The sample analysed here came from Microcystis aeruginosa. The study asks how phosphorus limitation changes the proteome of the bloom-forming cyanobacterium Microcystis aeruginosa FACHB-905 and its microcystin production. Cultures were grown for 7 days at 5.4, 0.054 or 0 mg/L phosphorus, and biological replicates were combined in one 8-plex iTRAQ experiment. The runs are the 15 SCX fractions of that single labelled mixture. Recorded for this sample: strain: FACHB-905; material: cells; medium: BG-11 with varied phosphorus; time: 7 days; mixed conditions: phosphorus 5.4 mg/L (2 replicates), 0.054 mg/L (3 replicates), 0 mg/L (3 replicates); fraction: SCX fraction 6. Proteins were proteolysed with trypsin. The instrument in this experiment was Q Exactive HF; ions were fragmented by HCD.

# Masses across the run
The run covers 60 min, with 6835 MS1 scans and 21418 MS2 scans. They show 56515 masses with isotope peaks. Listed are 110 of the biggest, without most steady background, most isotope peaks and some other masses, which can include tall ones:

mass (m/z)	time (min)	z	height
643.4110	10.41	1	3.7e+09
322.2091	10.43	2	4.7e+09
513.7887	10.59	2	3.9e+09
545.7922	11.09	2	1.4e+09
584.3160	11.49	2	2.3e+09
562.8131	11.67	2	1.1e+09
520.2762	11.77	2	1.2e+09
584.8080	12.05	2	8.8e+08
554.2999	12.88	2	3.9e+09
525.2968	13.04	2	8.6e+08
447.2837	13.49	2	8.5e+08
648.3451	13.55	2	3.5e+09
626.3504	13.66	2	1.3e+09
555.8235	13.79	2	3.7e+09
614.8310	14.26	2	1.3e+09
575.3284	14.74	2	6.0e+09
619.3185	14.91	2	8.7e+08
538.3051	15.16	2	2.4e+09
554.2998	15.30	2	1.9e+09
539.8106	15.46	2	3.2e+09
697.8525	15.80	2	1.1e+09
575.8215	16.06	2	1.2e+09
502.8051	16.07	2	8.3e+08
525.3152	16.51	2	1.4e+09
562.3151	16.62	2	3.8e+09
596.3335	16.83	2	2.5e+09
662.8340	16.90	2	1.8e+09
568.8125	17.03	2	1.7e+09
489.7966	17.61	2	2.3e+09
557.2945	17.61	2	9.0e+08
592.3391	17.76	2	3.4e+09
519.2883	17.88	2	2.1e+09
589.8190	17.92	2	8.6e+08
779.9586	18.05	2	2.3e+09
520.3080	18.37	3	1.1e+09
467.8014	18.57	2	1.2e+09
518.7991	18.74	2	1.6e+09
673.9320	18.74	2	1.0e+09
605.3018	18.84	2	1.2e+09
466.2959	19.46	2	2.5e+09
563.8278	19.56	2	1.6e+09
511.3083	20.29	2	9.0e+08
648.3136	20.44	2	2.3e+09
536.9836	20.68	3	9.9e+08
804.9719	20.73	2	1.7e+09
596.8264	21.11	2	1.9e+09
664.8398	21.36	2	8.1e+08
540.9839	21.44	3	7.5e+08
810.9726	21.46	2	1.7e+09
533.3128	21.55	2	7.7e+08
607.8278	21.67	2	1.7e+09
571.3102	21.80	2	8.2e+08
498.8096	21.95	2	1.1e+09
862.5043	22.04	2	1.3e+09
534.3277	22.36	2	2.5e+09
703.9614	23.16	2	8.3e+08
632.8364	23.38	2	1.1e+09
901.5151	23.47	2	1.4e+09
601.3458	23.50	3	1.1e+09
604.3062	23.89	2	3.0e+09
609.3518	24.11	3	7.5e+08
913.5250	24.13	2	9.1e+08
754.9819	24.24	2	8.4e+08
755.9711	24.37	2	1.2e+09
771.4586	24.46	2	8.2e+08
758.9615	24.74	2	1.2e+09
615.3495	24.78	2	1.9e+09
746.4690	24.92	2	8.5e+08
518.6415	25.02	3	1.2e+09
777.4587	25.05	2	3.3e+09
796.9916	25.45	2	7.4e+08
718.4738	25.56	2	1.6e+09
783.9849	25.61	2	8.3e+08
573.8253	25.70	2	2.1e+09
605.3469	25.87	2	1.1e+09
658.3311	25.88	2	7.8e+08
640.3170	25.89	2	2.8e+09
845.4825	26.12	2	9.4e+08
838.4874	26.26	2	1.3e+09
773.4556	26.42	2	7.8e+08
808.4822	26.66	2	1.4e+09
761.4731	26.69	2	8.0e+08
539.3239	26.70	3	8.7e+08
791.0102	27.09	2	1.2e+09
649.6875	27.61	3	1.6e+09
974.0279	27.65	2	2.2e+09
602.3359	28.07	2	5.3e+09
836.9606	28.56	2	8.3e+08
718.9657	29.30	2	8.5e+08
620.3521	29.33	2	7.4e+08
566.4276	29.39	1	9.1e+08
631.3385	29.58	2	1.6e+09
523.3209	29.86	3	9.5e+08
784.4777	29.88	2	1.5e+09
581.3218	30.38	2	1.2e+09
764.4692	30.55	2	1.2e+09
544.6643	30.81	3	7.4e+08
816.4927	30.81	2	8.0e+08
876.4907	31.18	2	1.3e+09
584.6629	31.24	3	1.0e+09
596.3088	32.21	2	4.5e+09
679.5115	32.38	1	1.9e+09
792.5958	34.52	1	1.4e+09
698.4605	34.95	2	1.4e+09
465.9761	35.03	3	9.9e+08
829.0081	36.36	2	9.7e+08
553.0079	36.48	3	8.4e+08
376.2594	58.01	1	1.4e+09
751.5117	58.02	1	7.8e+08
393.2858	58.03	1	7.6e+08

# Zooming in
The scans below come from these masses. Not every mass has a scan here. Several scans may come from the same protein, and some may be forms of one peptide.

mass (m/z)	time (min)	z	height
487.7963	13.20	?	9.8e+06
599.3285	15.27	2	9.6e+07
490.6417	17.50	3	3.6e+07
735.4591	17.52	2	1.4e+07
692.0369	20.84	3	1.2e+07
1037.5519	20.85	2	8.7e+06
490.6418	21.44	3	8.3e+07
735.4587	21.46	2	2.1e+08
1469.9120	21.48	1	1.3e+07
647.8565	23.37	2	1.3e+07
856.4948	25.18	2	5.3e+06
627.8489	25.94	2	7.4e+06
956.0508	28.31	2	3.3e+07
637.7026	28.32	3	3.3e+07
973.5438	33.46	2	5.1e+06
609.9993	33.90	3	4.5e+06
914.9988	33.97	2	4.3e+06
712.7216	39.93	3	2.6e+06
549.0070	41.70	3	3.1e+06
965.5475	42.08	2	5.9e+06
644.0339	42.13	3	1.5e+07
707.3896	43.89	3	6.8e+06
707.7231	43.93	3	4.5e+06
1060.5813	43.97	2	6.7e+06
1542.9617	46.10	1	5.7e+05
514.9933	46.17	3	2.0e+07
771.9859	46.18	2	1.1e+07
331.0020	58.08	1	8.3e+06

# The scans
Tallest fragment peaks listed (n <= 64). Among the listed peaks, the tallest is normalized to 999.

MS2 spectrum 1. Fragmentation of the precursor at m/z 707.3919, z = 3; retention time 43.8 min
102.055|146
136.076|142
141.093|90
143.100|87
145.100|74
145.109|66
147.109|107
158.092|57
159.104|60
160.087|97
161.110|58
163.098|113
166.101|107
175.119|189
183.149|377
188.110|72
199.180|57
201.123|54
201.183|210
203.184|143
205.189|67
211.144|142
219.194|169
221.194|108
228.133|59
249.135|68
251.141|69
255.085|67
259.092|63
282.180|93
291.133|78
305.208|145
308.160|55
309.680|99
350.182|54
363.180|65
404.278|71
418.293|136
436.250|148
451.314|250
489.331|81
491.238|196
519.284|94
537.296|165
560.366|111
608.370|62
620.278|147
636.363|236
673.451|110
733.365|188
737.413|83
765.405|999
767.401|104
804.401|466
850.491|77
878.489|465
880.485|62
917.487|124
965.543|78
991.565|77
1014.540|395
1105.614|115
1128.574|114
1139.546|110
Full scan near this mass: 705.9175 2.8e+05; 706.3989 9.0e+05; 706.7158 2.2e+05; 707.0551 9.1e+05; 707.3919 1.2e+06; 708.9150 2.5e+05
Assignments: 175.12 [y1+]; 363.18 [y3+]; 491.24 [y4+]; 620.28 [y5+]; 733.37 [y6+]; 804.40 [y7+]; 917.49 [y8+]; 1014.54 [y9+]; 1128.57 [y10+]; 436.25 [b1+]; 537.30 [b2+]; 636.36 [b3+]; 765.41 [b4+]; 878.49 [b5+]; 991.57 [b6+]; 1105.61 [b7+]; 158.09 [y1-NH3+]; 519.28 [b2-H2O+]; 608.37 [a3+]; 737.41 [a4+]; 850.49 [a5+]; 183.15 [internal PI-CO]; 201.12 [internal TV]; 211.14 [internal PI]; 228.13 [internal IN]; 282.18 [internal PIA]; 102.06 [imm(E)]; 305.21 [intact tag]
Putative IDs:
1) [iTRAQ8plex]-MTVELINPIAIEQGMR picked at isotope +1 (0.99)
Protein: Elongation factor Tu (tuf, B0JSE0)

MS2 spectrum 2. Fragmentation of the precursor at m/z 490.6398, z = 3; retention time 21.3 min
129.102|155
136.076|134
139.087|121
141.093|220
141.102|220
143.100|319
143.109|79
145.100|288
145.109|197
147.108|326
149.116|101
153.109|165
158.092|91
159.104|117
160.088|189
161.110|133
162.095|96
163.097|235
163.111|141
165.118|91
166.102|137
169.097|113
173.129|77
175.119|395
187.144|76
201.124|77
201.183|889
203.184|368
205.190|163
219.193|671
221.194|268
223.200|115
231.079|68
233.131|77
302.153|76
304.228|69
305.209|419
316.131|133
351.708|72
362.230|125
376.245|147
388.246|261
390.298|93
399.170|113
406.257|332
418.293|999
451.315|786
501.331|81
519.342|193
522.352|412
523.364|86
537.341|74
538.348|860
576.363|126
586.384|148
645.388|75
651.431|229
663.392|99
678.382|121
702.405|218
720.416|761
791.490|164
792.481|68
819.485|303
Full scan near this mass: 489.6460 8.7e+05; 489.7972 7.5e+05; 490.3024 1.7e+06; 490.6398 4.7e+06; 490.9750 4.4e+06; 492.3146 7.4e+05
Assignments: 451.32 [y1+]; 538.35 [y2+]; 651.43 [y3+]; 406.26 [b1+]; 519.34 [b2+]; 576.36 [b3+]; 663.39 [b4+]; 720.42 [b5+]; 819.49 [b6+]; 501.33 [b2-H2O+]; 645.39 [b4-H2O+]; 702.41 [b5-H2O+]; 791.49 [a6+]; 305.21 [intact tag]
Putative IDs:
1) [iTRAQ8plex]-TIGSGVISK[iTRAQ8plex] (0.99)
Protein: Elongation factor Tu (tuf, B0JSE0)

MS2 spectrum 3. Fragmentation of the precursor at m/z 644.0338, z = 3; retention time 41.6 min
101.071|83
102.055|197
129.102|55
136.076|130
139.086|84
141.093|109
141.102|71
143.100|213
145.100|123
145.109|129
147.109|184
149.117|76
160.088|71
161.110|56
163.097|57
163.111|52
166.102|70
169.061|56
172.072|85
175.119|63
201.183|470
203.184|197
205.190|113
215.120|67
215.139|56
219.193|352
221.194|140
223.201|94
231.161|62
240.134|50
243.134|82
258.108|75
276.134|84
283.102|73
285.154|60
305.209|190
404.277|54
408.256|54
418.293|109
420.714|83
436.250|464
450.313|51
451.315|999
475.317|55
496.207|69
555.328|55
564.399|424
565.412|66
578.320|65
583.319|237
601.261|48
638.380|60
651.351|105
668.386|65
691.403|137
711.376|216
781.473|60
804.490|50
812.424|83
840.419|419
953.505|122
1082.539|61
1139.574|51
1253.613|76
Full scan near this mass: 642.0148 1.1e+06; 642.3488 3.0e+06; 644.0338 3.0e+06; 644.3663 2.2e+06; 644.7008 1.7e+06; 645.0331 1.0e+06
Assignments: 451.32 [y1+]; 564.40 [y2+]; 436.25 [b1+]; 583.32 [b2+]; 711.38 [b3+]; 840.42 [b4+]; 953.51 [b5+]; 1082.54 [b6+]; 1139.57 [b7+]; 1253.61 [b8+]; 408.26 [a1+]; 555.33 [a2+]; 812.42 [a4+]; 285.15 [internal GNL]; 101.07 [imm(Q)]; 102.06 [imm(E)]; 305.21 [intact tag]
Putative IDs:
1) [iTRAQ8plex]-MFQELEGNLIK[iTRAQ8plex] (0.99)
Protein: heme oxygenase (biliverdin-producing) (ho1, B0JUC7)

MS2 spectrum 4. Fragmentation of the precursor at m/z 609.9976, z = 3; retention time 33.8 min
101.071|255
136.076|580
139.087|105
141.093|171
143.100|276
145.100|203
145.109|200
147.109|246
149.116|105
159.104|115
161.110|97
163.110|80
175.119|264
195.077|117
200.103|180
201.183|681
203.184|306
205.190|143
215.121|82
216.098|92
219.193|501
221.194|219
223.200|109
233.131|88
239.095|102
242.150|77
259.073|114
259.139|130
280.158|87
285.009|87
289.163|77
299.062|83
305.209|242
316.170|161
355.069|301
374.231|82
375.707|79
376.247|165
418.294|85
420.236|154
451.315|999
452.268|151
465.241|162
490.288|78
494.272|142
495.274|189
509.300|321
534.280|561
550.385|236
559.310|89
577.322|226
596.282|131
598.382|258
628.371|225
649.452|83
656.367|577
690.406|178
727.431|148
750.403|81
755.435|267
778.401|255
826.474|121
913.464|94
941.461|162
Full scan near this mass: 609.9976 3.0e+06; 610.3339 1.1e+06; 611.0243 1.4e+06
Assignments: 451.32 [y1+]; 598.38 [y2+]; 727.43 [y3+]; 509.30 [b2+]; 656.37 [b3+]; 755.44 [b4+]; 826.47 [b5+]; 628.37 [a3+]; 101.07 [imm(Q)]; 305.21 [intact tag]
Putative IDs:
1) [iTRAQ8plex]-FGFVAQM[Oxidation]EFK[iTRAQ8plex] (0.85)
Protein: GDP-L-fucose synthase (fcl, B0JKM3)

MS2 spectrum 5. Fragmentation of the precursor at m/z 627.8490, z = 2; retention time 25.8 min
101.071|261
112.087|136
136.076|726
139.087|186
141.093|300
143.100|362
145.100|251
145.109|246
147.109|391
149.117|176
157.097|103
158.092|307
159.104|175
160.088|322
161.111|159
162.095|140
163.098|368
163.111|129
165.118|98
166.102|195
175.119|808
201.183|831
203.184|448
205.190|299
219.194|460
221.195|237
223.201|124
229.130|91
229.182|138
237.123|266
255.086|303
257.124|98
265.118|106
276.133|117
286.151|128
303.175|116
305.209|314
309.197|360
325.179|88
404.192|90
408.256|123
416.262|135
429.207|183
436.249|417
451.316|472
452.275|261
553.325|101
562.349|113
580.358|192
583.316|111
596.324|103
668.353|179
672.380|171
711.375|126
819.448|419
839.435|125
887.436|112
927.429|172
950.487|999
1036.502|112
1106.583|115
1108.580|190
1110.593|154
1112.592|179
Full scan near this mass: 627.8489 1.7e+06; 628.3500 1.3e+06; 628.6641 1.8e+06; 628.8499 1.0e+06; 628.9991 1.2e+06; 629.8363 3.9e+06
Assignments: 175.12 [y1+]; 303.18 [y3+]; 416.26 [y4+]; 672.38 [y6+]; 819.45 [y7+]; 436.25 [b1+]; 583.32 [b2+]; 711.38 [b3+]; 839.44 [b4+]; 158.09 [y1-NH3+]; 229.13 [y2-NH3+]; 286.15 [y3-NH3+]; 408.26 [a1+]; 101.07 [imm(Q)]; 112.09 [imm(R-NH3)]; 305.21 [intact tag]
Putative IDs:
1) [iTRAQ8plex]-MFQQLGAR (0.99)
Protein: Iron-sulfur cluster carrier protein (MAE_24150, B0JH85)

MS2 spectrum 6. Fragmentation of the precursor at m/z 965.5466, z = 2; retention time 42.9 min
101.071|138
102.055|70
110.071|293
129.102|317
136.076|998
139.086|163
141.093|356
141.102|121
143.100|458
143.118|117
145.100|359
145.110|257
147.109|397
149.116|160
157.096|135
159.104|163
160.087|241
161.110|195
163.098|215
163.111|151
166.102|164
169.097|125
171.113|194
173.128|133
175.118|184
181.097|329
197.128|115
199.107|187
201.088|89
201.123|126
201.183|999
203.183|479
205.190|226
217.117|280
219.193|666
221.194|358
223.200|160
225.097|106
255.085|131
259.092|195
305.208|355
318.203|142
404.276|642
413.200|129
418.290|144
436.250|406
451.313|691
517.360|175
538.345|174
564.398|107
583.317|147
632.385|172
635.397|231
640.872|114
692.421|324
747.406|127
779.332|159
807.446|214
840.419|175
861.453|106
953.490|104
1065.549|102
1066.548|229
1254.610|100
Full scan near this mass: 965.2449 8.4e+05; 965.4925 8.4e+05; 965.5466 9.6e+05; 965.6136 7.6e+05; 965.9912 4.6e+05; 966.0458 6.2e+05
Same neutral mass as scan 3, at another charge. The peaks in common include scan 3's b1+, b2+, b4+, b5+, y1+ and y2+.
Assignments: 451.31 [y1+]; 564.40 [y2+]; 436.25 [b1+]; 583.32 [b2+]; 840.42 [b4+]; 953.49 [b5+]; 101.07 [imm(Q)]; 102.06 [imm(E)]; 305.21 [intact tag]
Putative IDs:
1) [iTRAQ8plex]-MFQELEGNLIK[iTRAQ8plex] (0.90)
Protein: heme oxygenase (biliverdin-producing) (ho1, B0JUC7)

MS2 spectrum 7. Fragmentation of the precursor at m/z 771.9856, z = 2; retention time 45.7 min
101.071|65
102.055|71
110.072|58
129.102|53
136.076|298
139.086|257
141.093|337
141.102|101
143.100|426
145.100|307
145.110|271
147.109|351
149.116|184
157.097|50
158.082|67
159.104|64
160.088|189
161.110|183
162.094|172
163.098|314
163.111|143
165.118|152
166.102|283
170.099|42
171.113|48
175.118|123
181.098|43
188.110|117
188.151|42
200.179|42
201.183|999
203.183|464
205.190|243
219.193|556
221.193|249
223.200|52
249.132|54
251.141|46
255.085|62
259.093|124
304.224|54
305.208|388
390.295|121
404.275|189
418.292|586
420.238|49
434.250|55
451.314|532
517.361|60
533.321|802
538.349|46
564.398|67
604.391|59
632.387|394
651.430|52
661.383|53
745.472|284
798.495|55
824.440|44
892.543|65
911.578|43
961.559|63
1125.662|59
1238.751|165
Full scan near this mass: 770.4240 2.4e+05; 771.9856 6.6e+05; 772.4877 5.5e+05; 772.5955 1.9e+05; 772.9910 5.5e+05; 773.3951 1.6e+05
Assignments: 451.31 [y1+]; 564.40 [y2+]; 651.43 [y3+]; 798.50 [y4+]; 911.58 [y5+]; 1125.66 [y7+]; 418.29 [b1+]; 533.32 [b2+]; 632.39 [b3+]; 745.47 [b4+]; 892.54 [b5+]; 961.56 [b6-H2O+]; 390.30 [a1+]; 604.39 [a3+]; 305.21 [intact tag]
Putative IDs:
1) [iTRAQ8plex]-IDVLFSLK[iTRAQ8plex] (0.99)
Protein: DUF3352 domain-containing protein (MAE_15980, B0JV86)

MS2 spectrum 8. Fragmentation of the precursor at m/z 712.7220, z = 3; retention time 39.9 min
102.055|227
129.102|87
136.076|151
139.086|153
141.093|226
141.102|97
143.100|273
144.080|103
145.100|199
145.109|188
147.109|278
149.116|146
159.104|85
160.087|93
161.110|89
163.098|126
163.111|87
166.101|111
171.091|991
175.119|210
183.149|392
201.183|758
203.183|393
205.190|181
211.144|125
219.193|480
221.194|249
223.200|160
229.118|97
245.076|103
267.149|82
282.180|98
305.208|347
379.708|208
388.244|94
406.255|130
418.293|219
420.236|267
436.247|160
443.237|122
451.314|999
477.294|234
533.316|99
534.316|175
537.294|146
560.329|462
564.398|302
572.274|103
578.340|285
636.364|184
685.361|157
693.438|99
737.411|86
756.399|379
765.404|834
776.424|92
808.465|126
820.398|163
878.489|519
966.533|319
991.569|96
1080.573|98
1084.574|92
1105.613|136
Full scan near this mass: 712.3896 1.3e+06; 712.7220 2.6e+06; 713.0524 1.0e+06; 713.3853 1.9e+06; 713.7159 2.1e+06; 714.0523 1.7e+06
Assignments: 175.12 [y1+]; 820.40 [y7+]; 436.25 [b1+]; 537.29 [b2+]; 636.36 [b3+]; 765.40 [b4+]; 878.49 [b5+]; 991.57 [b6+]; 1105.61 [b7+]; 572.27 [y5-CH4SO+]; 685.36 [y6-CH4SO+]; 966.53 [y9-CH4SO+]; 1080.57 [y10-CH4SO+]; 737.41 [a4+]; 102.06 [imm(E)]; 305.21 [intact tag]
Putative IDs:
1) [iTRAQ8plex]-MTVELINPIAIEQGM[Oxidation]R picked at isotope +1 (0.99)
Protein: Elongation factor Tu (tuf, B0JSE0)

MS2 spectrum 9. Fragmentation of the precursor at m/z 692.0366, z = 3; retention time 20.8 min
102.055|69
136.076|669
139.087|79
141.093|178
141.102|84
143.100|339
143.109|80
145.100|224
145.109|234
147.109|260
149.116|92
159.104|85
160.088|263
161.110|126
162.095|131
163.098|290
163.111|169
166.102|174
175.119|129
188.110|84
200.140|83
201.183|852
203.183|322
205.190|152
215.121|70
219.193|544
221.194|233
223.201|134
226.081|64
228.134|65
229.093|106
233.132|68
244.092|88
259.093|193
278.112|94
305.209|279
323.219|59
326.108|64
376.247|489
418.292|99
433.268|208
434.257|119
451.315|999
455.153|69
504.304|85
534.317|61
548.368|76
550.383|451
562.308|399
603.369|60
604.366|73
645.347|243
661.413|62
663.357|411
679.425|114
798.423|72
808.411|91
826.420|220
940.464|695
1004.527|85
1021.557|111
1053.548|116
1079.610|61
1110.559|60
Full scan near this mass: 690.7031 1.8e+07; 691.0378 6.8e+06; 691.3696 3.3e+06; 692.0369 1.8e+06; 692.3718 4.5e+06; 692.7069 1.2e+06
Assignments: 451.32 [y1+]; 550.38 [y2+]; 679.43 [y3+]; 1021.56 [y7+]; 376.25 [b1+]; 433.27 [b2+]; 562.31 [b3+]; 663.36 [b4+]; 826.42 [b5+]; 940.46 [b6+]; 1053.55 [b7+]; 1110.56 [b8+]; 661.41 [y3-H2O+]; 1004.53 [y7-NH3+]; 645.35 [b4-H2O+]; 808.41 [b5-H2O+]; 534.32 [a3+]; 798.42 [a5+]; 200.14 [internal NI-CO]; 226.08 [internal NE-H2O]; 228.13 [internal NI]; 229.09 [internal NN]; 244.09 [internal NE]; 278.11 [internal YN]; 102.06 [imm(E)]; 136.08 [imm(Y)]; 305.21 [intact tag]
Putative IDs:
1) [iTRAQ8plex]-AGETYNIGGNNEVK[iTRAQ8plex] (0.99)
Protein: dTDP-glucose 4,6-dehydratase (rfbB, B0JI19)

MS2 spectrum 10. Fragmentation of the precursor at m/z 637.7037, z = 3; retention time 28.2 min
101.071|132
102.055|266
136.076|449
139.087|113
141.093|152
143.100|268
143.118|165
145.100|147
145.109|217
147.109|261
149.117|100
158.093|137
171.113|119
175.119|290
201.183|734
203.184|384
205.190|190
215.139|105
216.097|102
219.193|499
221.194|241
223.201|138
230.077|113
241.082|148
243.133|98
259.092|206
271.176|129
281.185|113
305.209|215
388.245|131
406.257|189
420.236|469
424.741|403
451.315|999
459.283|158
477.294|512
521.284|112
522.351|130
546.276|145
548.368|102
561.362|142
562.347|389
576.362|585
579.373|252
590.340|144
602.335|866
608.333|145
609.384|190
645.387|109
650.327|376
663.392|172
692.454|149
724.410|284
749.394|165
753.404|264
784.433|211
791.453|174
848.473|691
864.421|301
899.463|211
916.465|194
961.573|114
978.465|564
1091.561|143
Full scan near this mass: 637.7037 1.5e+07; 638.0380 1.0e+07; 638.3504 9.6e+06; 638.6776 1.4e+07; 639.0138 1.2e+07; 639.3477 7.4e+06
Assignments: 451.32 [y1+]; 579.37 [y2+]; 692.45 [y3+]; 406.26 [b1+]; 477.29 [b2+]; 576.36 [b3+]; 663.39 [b4+]; 791.45 [b5+]; 848.47 [b6+]; 561.36 [y2-H2O+]; 562.35 [y2-NH3+]; 459.28 [b2-H2O+]; 645.39 [b4-H2O+]; 548.37 [a3+]; 101.07 [imm(Q)]; 102.06 [imm(E)]; 305.21 [intact tag]
Putative IDs:
1) [iTRAQ8plex]-TAVSQGLEELQK[iTRAQ8plex] (0.99)
Protein: DUF3352 domain-containing protein (MAE_15980, B0JV86)

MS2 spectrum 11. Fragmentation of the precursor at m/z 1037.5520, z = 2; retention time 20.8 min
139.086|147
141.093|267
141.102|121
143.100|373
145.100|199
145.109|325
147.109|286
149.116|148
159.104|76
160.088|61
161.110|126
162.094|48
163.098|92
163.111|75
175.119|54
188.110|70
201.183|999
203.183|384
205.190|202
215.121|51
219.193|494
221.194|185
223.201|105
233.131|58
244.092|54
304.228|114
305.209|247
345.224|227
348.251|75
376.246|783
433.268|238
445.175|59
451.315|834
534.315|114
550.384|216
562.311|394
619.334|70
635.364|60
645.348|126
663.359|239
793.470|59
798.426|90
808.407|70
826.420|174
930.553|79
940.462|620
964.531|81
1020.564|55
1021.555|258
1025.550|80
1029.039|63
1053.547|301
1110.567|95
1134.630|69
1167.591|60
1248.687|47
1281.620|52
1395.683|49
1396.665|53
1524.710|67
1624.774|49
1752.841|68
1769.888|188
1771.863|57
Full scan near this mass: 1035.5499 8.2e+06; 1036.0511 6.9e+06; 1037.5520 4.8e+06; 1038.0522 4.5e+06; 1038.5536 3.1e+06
The same neutral mass as scan 9, at another charge and at about the same time. Shared peaks include scan 9's b4+, b5+, b6+, b7+, b8+, y1+, y2+ and y7+.
Assignments: 451.32 [y1+]; 550.38 [y2+]; 793.47 [y4+]; 964.53 [y6+]; 1021.56 [y7+]; 1134.63 [y8+]; 1248.69 [y9+]; 376.25 [b1+]; 433.27 [b2+]; 562.31 [b3+]; 663.36 [b4+]; 826.42 [b5+]; 940.46 [b6+]; 1053.55 [b7+]; 1110.57 [b8+]; 1167.59 [b9+]; 1281.62 [b10+]; 1395.68 [b11+]; 1524.71 [b12+]; 645.35 [b4-H2O+]; 808.41 [b5-H2O+]; 348.25 [a1+]; 534.32 [a3+]; 635.36 [a4+]; 798.43 [a5+]; 1025.55 [a7+]; 1029.04 [parent-NH3++]; 244.09 [internal NE]; 305.21 [intact tag]
Putative IDs:
1) [iTRAQ8plex]-AGETYNIGGNNEVK[iTRAQ8plex] (0.99)
Protein: dTDP-glucose 4,6-dehydratase (rfbB, B0JI19)

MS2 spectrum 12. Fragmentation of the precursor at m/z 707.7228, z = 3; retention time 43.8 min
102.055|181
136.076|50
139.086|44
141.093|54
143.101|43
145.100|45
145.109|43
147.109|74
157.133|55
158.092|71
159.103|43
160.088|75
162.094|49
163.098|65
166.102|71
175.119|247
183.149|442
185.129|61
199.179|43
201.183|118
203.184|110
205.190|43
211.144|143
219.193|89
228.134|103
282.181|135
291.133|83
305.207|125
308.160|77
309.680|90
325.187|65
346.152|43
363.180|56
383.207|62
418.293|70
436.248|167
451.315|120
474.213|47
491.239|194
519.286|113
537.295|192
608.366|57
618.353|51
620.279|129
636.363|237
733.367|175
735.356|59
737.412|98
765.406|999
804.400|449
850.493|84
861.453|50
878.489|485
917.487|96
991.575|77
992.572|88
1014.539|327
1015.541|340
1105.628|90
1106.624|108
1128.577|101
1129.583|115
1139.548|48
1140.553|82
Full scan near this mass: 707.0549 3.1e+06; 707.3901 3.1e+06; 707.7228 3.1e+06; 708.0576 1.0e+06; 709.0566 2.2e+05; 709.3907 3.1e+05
Assignments: 175.12 [y1+]; 363.18 [y3+]; 491.24 [y4+]; 620.28 [y5+]; 733.37 [y6+]; 804.40 [y7+]; 917.49 [y8+]; 1014.54 [y9+]; 1128.58 [y10+]; 436.25 [b1+]; 537.30 [b2+]; 636.36 [b3+]; 765.41 [b4+]; 878.49 [b5+]; 991.58 [b6+]; 1105.63 [b7+]; 158.09 [y1-NH3+]; 346.15 [y3-NH3+]; 474.21 [y4-NH3+]; 519.29 [b2-H2O+]; 618.35 [b3-H2O+]; 608.37 [a3+]; 737.41 [a4+]; 850.49 [a5+]; 157.13 [internal IA-CO]; 183.15 [internal PI-CO]; 185.13 [internal IA]; 211.14 [internal PI]; 228.13 [internal IN]; 282.18 [internal PIA]; 325.19 [internal INP]; 102.06 [imm(E)]; 992.57 [b6+ 13C]; 1015.54 [y9+ 13C]; 1106.62 [b7+ 13C]; 1129.58 [y10+ 13C]
Putative IDs:
1) [iTRAQ8plex]-MTVELINPIAIEQGMR picked at isotope +2 (0.99)
Protein: Elongation factor Tu (tuf, B0JSE0)

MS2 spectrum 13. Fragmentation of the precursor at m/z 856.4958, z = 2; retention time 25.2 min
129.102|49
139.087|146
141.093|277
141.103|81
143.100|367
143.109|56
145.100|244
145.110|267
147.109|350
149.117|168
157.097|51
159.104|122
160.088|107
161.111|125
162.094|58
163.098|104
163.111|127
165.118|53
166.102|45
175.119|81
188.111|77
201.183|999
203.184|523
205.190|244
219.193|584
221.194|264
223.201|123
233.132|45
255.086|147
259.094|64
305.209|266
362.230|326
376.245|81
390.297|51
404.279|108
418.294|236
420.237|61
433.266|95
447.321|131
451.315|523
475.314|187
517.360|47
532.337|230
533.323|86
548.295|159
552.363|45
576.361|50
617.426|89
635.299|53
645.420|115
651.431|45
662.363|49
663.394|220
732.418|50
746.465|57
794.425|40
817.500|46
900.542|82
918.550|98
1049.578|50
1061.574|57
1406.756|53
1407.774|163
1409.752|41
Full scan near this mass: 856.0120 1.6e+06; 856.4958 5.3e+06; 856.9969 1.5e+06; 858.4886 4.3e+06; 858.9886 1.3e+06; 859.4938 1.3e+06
Assignments: 451.32 [y1+]; 663.39 [y3+]; 794.43 [y4+]; 362.23 [b1+]; 475.31 [b2+]; 532.34 [b3+]; 645.42 [b4+]; 746.47 [b5+]; 817.50 [b6+]; 918.55 [b7+]; 1049.58 [b8+]; 900.54 [b7-H2O+]; 447.32 [a2+]; 617.43 [a4+]; 305.21 [intact tag]
Putative IDs:
1) [iTRAQ8plex]-GIGITATMPDK[iTRAQ8plex] (0.99)
Protein: DUF3352 domain-containing protein (MAE_15980, B0JV86)

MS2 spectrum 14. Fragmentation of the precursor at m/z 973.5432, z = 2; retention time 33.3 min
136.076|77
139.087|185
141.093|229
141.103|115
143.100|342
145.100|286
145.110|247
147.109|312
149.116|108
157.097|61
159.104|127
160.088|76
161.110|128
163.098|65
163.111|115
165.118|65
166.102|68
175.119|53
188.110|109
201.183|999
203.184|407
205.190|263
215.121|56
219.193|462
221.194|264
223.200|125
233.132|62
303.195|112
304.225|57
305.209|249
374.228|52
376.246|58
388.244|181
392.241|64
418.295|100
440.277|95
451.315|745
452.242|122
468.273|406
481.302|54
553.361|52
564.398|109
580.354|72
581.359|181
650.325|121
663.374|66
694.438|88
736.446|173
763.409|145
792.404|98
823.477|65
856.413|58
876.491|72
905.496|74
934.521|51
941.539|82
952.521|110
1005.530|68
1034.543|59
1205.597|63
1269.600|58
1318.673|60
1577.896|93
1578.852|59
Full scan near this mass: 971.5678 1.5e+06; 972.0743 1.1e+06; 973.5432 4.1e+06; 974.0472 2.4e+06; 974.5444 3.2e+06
Relative to scan 3, the neutral mass is about 15.99 Da heavier. Recurring here: scan 3's y1+ and y2+. Shifted by that mass: that scan's b1+ to 452.24, b4+ to 856.41, b8+ to 1269.60.
Assignments: 451.32 [y1+]; 564.40 [y2+]; 452.24 [b1+]; 856.41 [b4+]; 1269.60 [b8+]; 663.37 [b3-CH4SO+]; 905.50 [b5-CH4SO+]; 1034.54 [b6-CH4SO+]; 1205.60 [b8-CH4SO+]; 941.54 [parent-CH4SO++]; 305.21 [intact tag]
Putative IDs:
1) [iTRAQ8plex]-M[Oxidation]FQELEGNLIK[iTRAQ8plex] (0.90)
Protein: heme oxygenase (biliverdin-producing) (ho1, B0JUC7)

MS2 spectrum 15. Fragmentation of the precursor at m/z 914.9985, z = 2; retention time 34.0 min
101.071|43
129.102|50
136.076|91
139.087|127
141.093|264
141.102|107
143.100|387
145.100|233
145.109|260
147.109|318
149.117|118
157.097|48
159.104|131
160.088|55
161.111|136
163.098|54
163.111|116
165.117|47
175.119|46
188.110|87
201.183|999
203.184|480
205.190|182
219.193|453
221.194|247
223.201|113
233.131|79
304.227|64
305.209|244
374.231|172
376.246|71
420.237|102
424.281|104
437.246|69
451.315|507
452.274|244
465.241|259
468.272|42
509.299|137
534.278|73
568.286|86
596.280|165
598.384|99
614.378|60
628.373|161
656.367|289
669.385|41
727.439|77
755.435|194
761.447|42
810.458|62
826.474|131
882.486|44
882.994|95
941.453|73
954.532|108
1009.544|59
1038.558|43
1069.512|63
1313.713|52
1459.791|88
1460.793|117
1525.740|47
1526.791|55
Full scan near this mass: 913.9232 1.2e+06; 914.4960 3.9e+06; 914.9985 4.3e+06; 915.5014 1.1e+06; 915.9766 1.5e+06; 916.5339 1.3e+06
Assignments: 451.32 [y1+]; 598.38 [y2+]; 452.27 [b1+]; 509.30 [b2+]; 656.37 [b3+]; 755.44 [b4+]; 826.47 [b5+]; 954.53 [b6+]; 810.46 [y4-CH4SO+]; 424.28 [a1+]; 628.37 [a3+]; 727.44 [a4+]; 101.07 [imm(Q)]; 305.21 [intact tag]
Putative IDs:
1) [iTRAQ8plex]-FGFVAQM[Oxidation]EFK[iTRAQ8plex] picked at isotope +1 (0.99)
Protein: GDP-L-fucose synthase (fcl, B0JKM3)

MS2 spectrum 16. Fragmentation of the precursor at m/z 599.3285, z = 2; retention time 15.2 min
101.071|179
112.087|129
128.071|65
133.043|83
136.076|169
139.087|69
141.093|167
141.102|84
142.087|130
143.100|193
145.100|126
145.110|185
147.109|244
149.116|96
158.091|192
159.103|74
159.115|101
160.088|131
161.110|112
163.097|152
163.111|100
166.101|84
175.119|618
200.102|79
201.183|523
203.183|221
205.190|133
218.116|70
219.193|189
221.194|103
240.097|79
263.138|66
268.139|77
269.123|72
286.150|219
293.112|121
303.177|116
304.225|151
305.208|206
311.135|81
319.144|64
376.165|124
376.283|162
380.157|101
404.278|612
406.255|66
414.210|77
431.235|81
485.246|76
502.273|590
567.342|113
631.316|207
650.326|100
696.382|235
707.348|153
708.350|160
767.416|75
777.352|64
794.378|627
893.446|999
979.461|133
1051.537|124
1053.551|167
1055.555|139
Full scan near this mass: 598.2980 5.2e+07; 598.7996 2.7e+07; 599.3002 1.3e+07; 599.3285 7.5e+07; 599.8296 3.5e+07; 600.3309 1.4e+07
Assignments: 175.12 [y1+]; 303.18 [y2+]; 431.24 [y3+]; 502.27 [y4+]; 631.32 [y5+]; 794.38 [y6+]; 404.28 [b1+]; 567.34 [b2+]; 696.38 [b3+]; 767.42 [b4+]; 158.09 [y1-NH3+]; 286.15 [y2-NH3+]; 414.21 [y3-NH3+]; 485.25 [y4-NH3+]; 777.35 [y6-NH3+]; 376.28 [a1+]; 101.07 [imm(Q)]; 112.09 [imm(R-NH3)]; 136.08 [imm(Y)]
Putative IDs:
1) [iTRAQ8plex]-VYEAQQR (0.99)
Protein: GDP-L-fucose synthase (fcl, B0JKM3)

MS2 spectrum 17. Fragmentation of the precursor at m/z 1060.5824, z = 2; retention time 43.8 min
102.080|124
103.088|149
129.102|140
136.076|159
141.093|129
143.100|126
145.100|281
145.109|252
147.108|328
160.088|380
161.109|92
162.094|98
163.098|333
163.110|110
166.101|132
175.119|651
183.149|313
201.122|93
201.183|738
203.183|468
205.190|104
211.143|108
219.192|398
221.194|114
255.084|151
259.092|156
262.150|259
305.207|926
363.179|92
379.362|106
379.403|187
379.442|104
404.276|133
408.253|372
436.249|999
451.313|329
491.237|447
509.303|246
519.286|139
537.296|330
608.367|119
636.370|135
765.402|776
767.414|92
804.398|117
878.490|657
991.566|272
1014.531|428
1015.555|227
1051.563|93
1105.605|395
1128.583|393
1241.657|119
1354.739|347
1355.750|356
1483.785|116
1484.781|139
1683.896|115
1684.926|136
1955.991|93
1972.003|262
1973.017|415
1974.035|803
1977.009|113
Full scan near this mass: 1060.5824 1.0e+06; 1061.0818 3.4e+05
Assignments: 175.12 [y1+]; 363.18 [y3+]; 491.24 [y4+]; 804.40 [y7+]; 1014.53 [y9+]; 1128.58 [y10+]; 1241.66 [y11+]; 1354.74 [y12+]; 1483.79 [y13+]; 1683.90 [y15+]; 436.25 [b1+]; 537.30 [b2+]; 636.37 [b3+]; 765.40 [b4+]; 878.49 [b5+]; 991.57 [b6+]; 1105.61 [b7+]; 519.29 [b2-H2O+]; 408.25 [a1+]; 509.30 [a2+]; 608.37 [a3+]; 1051.56 [parent-NH3++]; 183.15 [internal PI-CO]; 201.12 [internal TV]; 211.14 [internal PI]; 1355.75 [y12+ 13C]; 1484.78 [y13+ 13C]
Putative IDs:
1) [iTRAQ8plex]-MTVELINPIAIEQGMR picked at isotope +1 (0.99)
Protein: Elongation factor Tu (tuf, B0JSE0)

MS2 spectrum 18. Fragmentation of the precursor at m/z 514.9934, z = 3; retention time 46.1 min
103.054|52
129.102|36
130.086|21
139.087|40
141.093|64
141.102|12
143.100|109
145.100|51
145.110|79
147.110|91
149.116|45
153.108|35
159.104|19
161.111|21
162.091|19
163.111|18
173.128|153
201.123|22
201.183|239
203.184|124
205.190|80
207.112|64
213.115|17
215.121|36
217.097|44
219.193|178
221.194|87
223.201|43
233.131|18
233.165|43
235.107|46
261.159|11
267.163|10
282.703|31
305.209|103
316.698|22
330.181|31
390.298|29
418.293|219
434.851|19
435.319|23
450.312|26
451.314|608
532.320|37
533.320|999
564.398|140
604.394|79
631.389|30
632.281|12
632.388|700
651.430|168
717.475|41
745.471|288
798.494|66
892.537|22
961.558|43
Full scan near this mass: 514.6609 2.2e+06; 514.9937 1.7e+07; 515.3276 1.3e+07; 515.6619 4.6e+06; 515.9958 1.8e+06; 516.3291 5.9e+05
Same neutral mass as scan 7, at another charge and at about the same time. The peaks in common include that scan's b2+, b3+, b4+, b5+, y1+, y2+, y3+ and y4+.
Assignments: 451.31 [y1+]; 564.40 [y2+]; 282.70 [y2++]; 651.43 [y3+]; 798.49 [y4+]; 418.29 [b1+]; 533.32 [b2+]; 632.39 [b3+]; 745.47 [b4+]; 892.54 [b5+]; 961.56 [b6-H2O+]; 390.30 [a1+]; 604.39 [a3+]; 717.48 [a4+]; 173.13 [internal SL-CO]; 201.12 [internal SL]; 207.11 [internal FS-CO]; 217.10 [internal FS-H2O]; 233.17 [internal LF-CO]; 235.11 [internal FS]; 261.16 [internal LF]; 305.21 [intact tag]
Putative IDs:
1) [iTRAQ8plex]-IDVLFSLK[iTRAQ8plex] (0.99)
Protein: DUF3352 domain-containing protein (MAE_15980, B0JV86)

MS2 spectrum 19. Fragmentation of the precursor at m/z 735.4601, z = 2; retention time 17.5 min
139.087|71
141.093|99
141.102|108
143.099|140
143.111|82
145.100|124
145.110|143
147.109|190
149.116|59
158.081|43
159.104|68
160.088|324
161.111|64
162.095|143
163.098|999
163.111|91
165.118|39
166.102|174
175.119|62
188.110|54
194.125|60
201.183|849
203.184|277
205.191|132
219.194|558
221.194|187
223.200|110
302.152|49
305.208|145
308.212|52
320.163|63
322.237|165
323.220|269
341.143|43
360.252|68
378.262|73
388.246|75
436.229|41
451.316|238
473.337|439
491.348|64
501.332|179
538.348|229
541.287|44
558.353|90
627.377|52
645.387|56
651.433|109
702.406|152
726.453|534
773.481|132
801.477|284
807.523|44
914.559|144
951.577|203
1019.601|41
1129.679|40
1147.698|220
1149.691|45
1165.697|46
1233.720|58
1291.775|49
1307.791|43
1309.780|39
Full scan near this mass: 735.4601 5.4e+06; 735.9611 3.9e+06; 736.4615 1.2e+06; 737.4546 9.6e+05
Same neutral mass as scan 2, at another charge, but 4 min earlier. Shared peaks include scan 2's y1+, y2+ and y3+.
Assignments: 451.32 [y1+]; 538.35 [y2+]; 651.43 [y3+]; 807.52 [y5+]; 951.58 [y7+]; 1019.60 [b8+]; 501.33 [b2-H2O+]; 558.35 [b3-H2O+]; 645.39 [b4-H2O+]; 702.41 [b5-H2O+]; 801.48 [b6-H2O+]; 914.56 [b7-H2O+]; 378.26 [a1+]; 491.35 [a2+]; 726.45 [parent-H2O++]
Putative IDs:
1) [iTRAQ8plex]-TIGSGVISK[iTRAQ8plex] (0.99)
Protein: Elongation factor Tu (tuf, B0JSE0)

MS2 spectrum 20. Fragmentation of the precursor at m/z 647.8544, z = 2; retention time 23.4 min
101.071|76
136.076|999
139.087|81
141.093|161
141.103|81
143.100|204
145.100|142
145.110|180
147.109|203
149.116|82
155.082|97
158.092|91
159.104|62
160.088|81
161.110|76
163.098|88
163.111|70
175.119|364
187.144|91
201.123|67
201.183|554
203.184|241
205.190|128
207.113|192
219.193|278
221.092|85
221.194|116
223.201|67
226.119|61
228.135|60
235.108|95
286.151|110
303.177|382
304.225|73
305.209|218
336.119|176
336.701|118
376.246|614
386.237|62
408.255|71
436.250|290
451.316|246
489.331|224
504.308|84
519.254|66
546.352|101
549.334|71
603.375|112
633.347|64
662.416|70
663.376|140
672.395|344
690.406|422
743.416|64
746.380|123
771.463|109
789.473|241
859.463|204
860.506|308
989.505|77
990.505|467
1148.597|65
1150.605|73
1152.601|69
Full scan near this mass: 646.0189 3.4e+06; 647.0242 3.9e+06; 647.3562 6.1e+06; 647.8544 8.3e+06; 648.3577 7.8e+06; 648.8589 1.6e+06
Assignments: 175.12 [y1+]; 303.18 [y2+]; 519.25 [y4+]; 746.38 [y6+]; 859.46 [y7+]; 436.25 [b1+]; 549.33 [b2+]; 663.38 [b3+]; 158.09 [y1-NH3+]; 286.15 [y2-NH3+]; 408.26 [a1+]; 101.07 [imm(Q)]
Putative IDs:
1) [iTRAQ8plex]-MLNLSEQR (0.99)
Protein: GDP-L-fucose synthase (fcl, B0JKM3)

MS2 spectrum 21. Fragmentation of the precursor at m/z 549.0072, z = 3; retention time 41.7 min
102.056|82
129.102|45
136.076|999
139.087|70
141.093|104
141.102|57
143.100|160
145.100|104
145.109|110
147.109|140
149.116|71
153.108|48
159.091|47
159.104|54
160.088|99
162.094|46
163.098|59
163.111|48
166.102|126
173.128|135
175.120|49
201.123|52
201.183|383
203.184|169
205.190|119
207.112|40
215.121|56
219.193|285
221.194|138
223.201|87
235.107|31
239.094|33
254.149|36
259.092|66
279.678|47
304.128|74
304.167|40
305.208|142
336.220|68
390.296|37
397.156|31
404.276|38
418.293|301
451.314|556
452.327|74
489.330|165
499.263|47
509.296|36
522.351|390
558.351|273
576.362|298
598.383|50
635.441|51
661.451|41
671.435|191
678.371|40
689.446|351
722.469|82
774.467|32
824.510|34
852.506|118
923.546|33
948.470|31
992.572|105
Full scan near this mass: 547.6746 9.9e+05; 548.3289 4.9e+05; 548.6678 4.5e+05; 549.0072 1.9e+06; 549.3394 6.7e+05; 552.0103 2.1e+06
Assignments: 451.31 [y1+]; 522.35 [y2+]; 635.44 [y3+]; 722.47 [y4+]; 418.29 [b1+]; 489.33 [b2+]; 576.36 [b3+]; 689.45 [b4+]; 852.51 [b5+]; 923.55 [b6+]; 558.35 [b3-H2O+]; 671.44 [b4-H2O+]; 992.57 [b7-H2O+]; 390.30 [a1+]; 661.45 [a4+]; 824.51 [a5+]; 173.13 [internal SL-CO]; 201.12 [internal SL]; 207.11 [internal YA-CO]; 235.11 [internal YA]; 136.08 [imm(Y)]; 305.21 [intact tag]
Putative IDs:
1) [iTRAQ8plex]-LASLYASLAK[iTRAQ8plex] (0.99)
Protein: G-protein-signaling modulator 2 (MAE_46650, B0JUN9)

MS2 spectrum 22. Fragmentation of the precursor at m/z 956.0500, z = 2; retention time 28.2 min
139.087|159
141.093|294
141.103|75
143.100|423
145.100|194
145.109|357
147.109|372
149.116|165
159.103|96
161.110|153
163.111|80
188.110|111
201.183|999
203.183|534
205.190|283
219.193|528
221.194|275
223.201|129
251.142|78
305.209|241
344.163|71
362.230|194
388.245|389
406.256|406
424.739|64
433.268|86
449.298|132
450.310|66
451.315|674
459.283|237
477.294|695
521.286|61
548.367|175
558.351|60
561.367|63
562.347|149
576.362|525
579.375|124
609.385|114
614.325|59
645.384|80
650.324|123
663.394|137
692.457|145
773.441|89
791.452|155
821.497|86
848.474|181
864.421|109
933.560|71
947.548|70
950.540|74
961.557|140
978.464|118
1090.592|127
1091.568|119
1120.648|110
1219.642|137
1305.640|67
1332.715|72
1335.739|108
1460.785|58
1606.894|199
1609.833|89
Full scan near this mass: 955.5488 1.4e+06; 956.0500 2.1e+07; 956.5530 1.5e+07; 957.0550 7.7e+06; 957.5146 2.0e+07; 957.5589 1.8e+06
Same neutral mass as scan 10, in a different charge state and at about the same time. Recurring here: scan 10's b2+, b3+, b4+, b5+, b6+, y1+, y2+ and y3+.
Assignments: 451.32 [y1+]; 579.38 [y2+]; 692.46 [y3+]; 821.50 [y4+]; 950.54 [y5+]; 1120.65 [y7+]; 1335.74 [y9+]; 406.26 [b1+]; 477.29 [b2+]; 576.36 [b3+]; 663.39 [b4+]; 791.45 [b5+]; 848.47 [b6+]; 961.56 [b7+]; 1090.59 [b8+]; 1219.64 [b9+]; 1332.72 [b10+]; 1460.79 [b11+]; 561.37 [y2-H2O+]; 562.35 [y2-NH3+]; 459.28 [b2-H2O+]; 558.35 [b3-H2O+]; 645.38 [b4-H2O+]; 773.44 [b5-H2O+]; 449.30 [a2+]; 548.37 [a3+]; 933.56 [a7+]; 947.55 [parent-NH3++]; 305.21 [intact tag]
Putative IDs:
1) [iTRAQ8plex]-TAVSQGLEELQK[iTRAQ8plex] (0.99)
Protein: DUF3352 domain-containing protein (MAE_15980, B0JV86)

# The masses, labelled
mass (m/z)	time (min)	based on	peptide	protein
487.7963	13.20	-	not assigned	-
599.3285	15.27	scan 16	[iTRAQ8plex]-VYEAQQR	fcl
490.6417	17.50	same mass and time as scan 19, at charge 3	[iTRAQ8plex]-TIGSGVISK[iTRAQ8plex]	tuf
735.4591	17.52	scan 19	[iTRAQ8plex]-TIGSGVISK[iTRAQ8plex]	tuf
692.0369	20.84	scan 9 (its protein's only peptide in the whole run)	[iTRAQ8plex]-AGETYNIGGNNEVK[iTRAQ8plex]	rfbB (rests on one peptide)
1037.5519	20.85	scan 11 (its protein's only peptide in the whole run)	[iTRAQ8plex]-AGETYNIGGNNEVK[iTRAQ8plex]	rfbB (rests on one peptide)
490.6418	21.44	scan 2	[iTRAQ8plex]-TIGSGVISK[iTRAQ8plex]	tuf
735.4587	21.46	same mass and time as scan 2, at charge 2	[iTRAQ8plex]-TIGSGVISK[iTRAQ8plex]	tuf
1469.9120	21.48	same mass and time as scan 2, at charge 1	[iTRAQ8plex]-TIGSGVISK[iTRAQ8plex]	tuf
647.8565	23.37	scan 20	[iTRAQ8plex]-MLNLSEQR	fcl
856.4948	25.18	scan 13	[iTRAQ8plex]-GIGITATMPDK[iTRAQ8plex]	DUF3352 domain-containing protein (B0JV86)
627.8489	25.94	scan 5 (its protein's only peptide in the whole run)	[iTRAQ8plex]-MFQQLGAR	Iron-sulfur cluster carrier protein (B0JH85) (rests on one peptide)
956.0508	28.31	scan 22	[iTRAQ8plex]-TAVSQGLEELQK[iTRAQ8plex]	DUF3352 domain-containing protein (B0JV86)
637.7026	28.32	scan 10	[iTRAQ8plex]-TAVSQGLEELQK[iTRAQ8plex]	DUF3352 domain-containing protein (B0JV86)
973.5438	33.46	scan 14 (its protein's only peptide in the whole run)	[iTRAQ8plex]-M[Oxidation]FQELEGNLIK[iTRAQ8plex]	ho1 (rests on one peptide)
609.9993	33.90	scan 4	[iTRAQ8plex]-FGFVAQM[Oxidation]EFK[iTRAQ8plex]	fcl
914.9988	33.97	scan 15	[iTRAQ8plex]-FGFVAQM[Oxidation]EFK[iTRAQ8plex] picked at isotope +1	fcl
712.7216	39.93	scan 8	[iTRAQ8plex]-MTVELINPIAIEQGM[Oxidation]R picked at isotope +1	tuf
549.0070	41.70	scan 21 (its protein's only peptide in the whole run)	[iTRAQ8plex]-LASLYASLAK[iTRAQ8plex]	G-protein-signaling modulator 2 (B0JUN9) (rests on one peptide)
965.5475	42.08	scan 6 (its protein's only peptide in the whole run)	[iTRAQ8plex]-MFQELEGNLIK[iTRAQ8plex]	ho1 (rests on one peptide)
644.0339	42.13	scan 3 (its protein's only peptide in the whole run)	[iTRAQ8plex]-MFQELEGNLIK[iTRAQ8plex]	ho1 (rests on one peptide)
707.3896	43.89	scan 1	[iTRAQ8plex]-MTVELINPIAIEQGMR picked at isotope +1	tuf
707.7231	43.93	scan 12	[iTRAQ8plex]-MTVELINPIAIEQGMR picked at isotope +2	tuf
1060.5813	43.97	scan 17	[iTRAQ8plex]-MTVELINPIAIEQGMR picked at isotope +1	tuf
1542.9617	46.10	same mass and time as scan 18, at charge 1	[iTRAQ8plex]-IDVLFSLK[iTRAQ8plex]	DUF3352 domain-containing protein (B0JV86)
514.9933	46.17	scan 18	[iTRAQ8plex]-IDVLFSLK[iTRAQ8plex]	DUF3352 domain-containing protein (B0JV86)
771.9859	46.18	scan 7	[iTRAQ8plex]-IDVLFSLK[iTRAQ8plex]	DUF3352 domain-containing protein (B0JV86)
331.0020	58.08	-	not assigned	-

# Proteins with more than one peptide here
- Scans 1, 2, 8, 12, 17 and 19: 2 peptides of Elongation factor Tu (tuf, B0JSE0). These scans cover residues 374-389 and 398-406 of its 409 residues.
- Scans 4, 15, 16 and 20: 3 peptides of GDP-L-fucose synthase (fcl, B0JKM3). These scans cover residues 1-8, 191-197 and 288-297 of its 312 residues.
- Scans 7, 10, 13, 18 and 22: 3 peptides of DUF3352 domain-containing protein (MAE_15980, B0JV86). These scans cover residues 76-87, 504-514 and 519-526 of its 529 residues.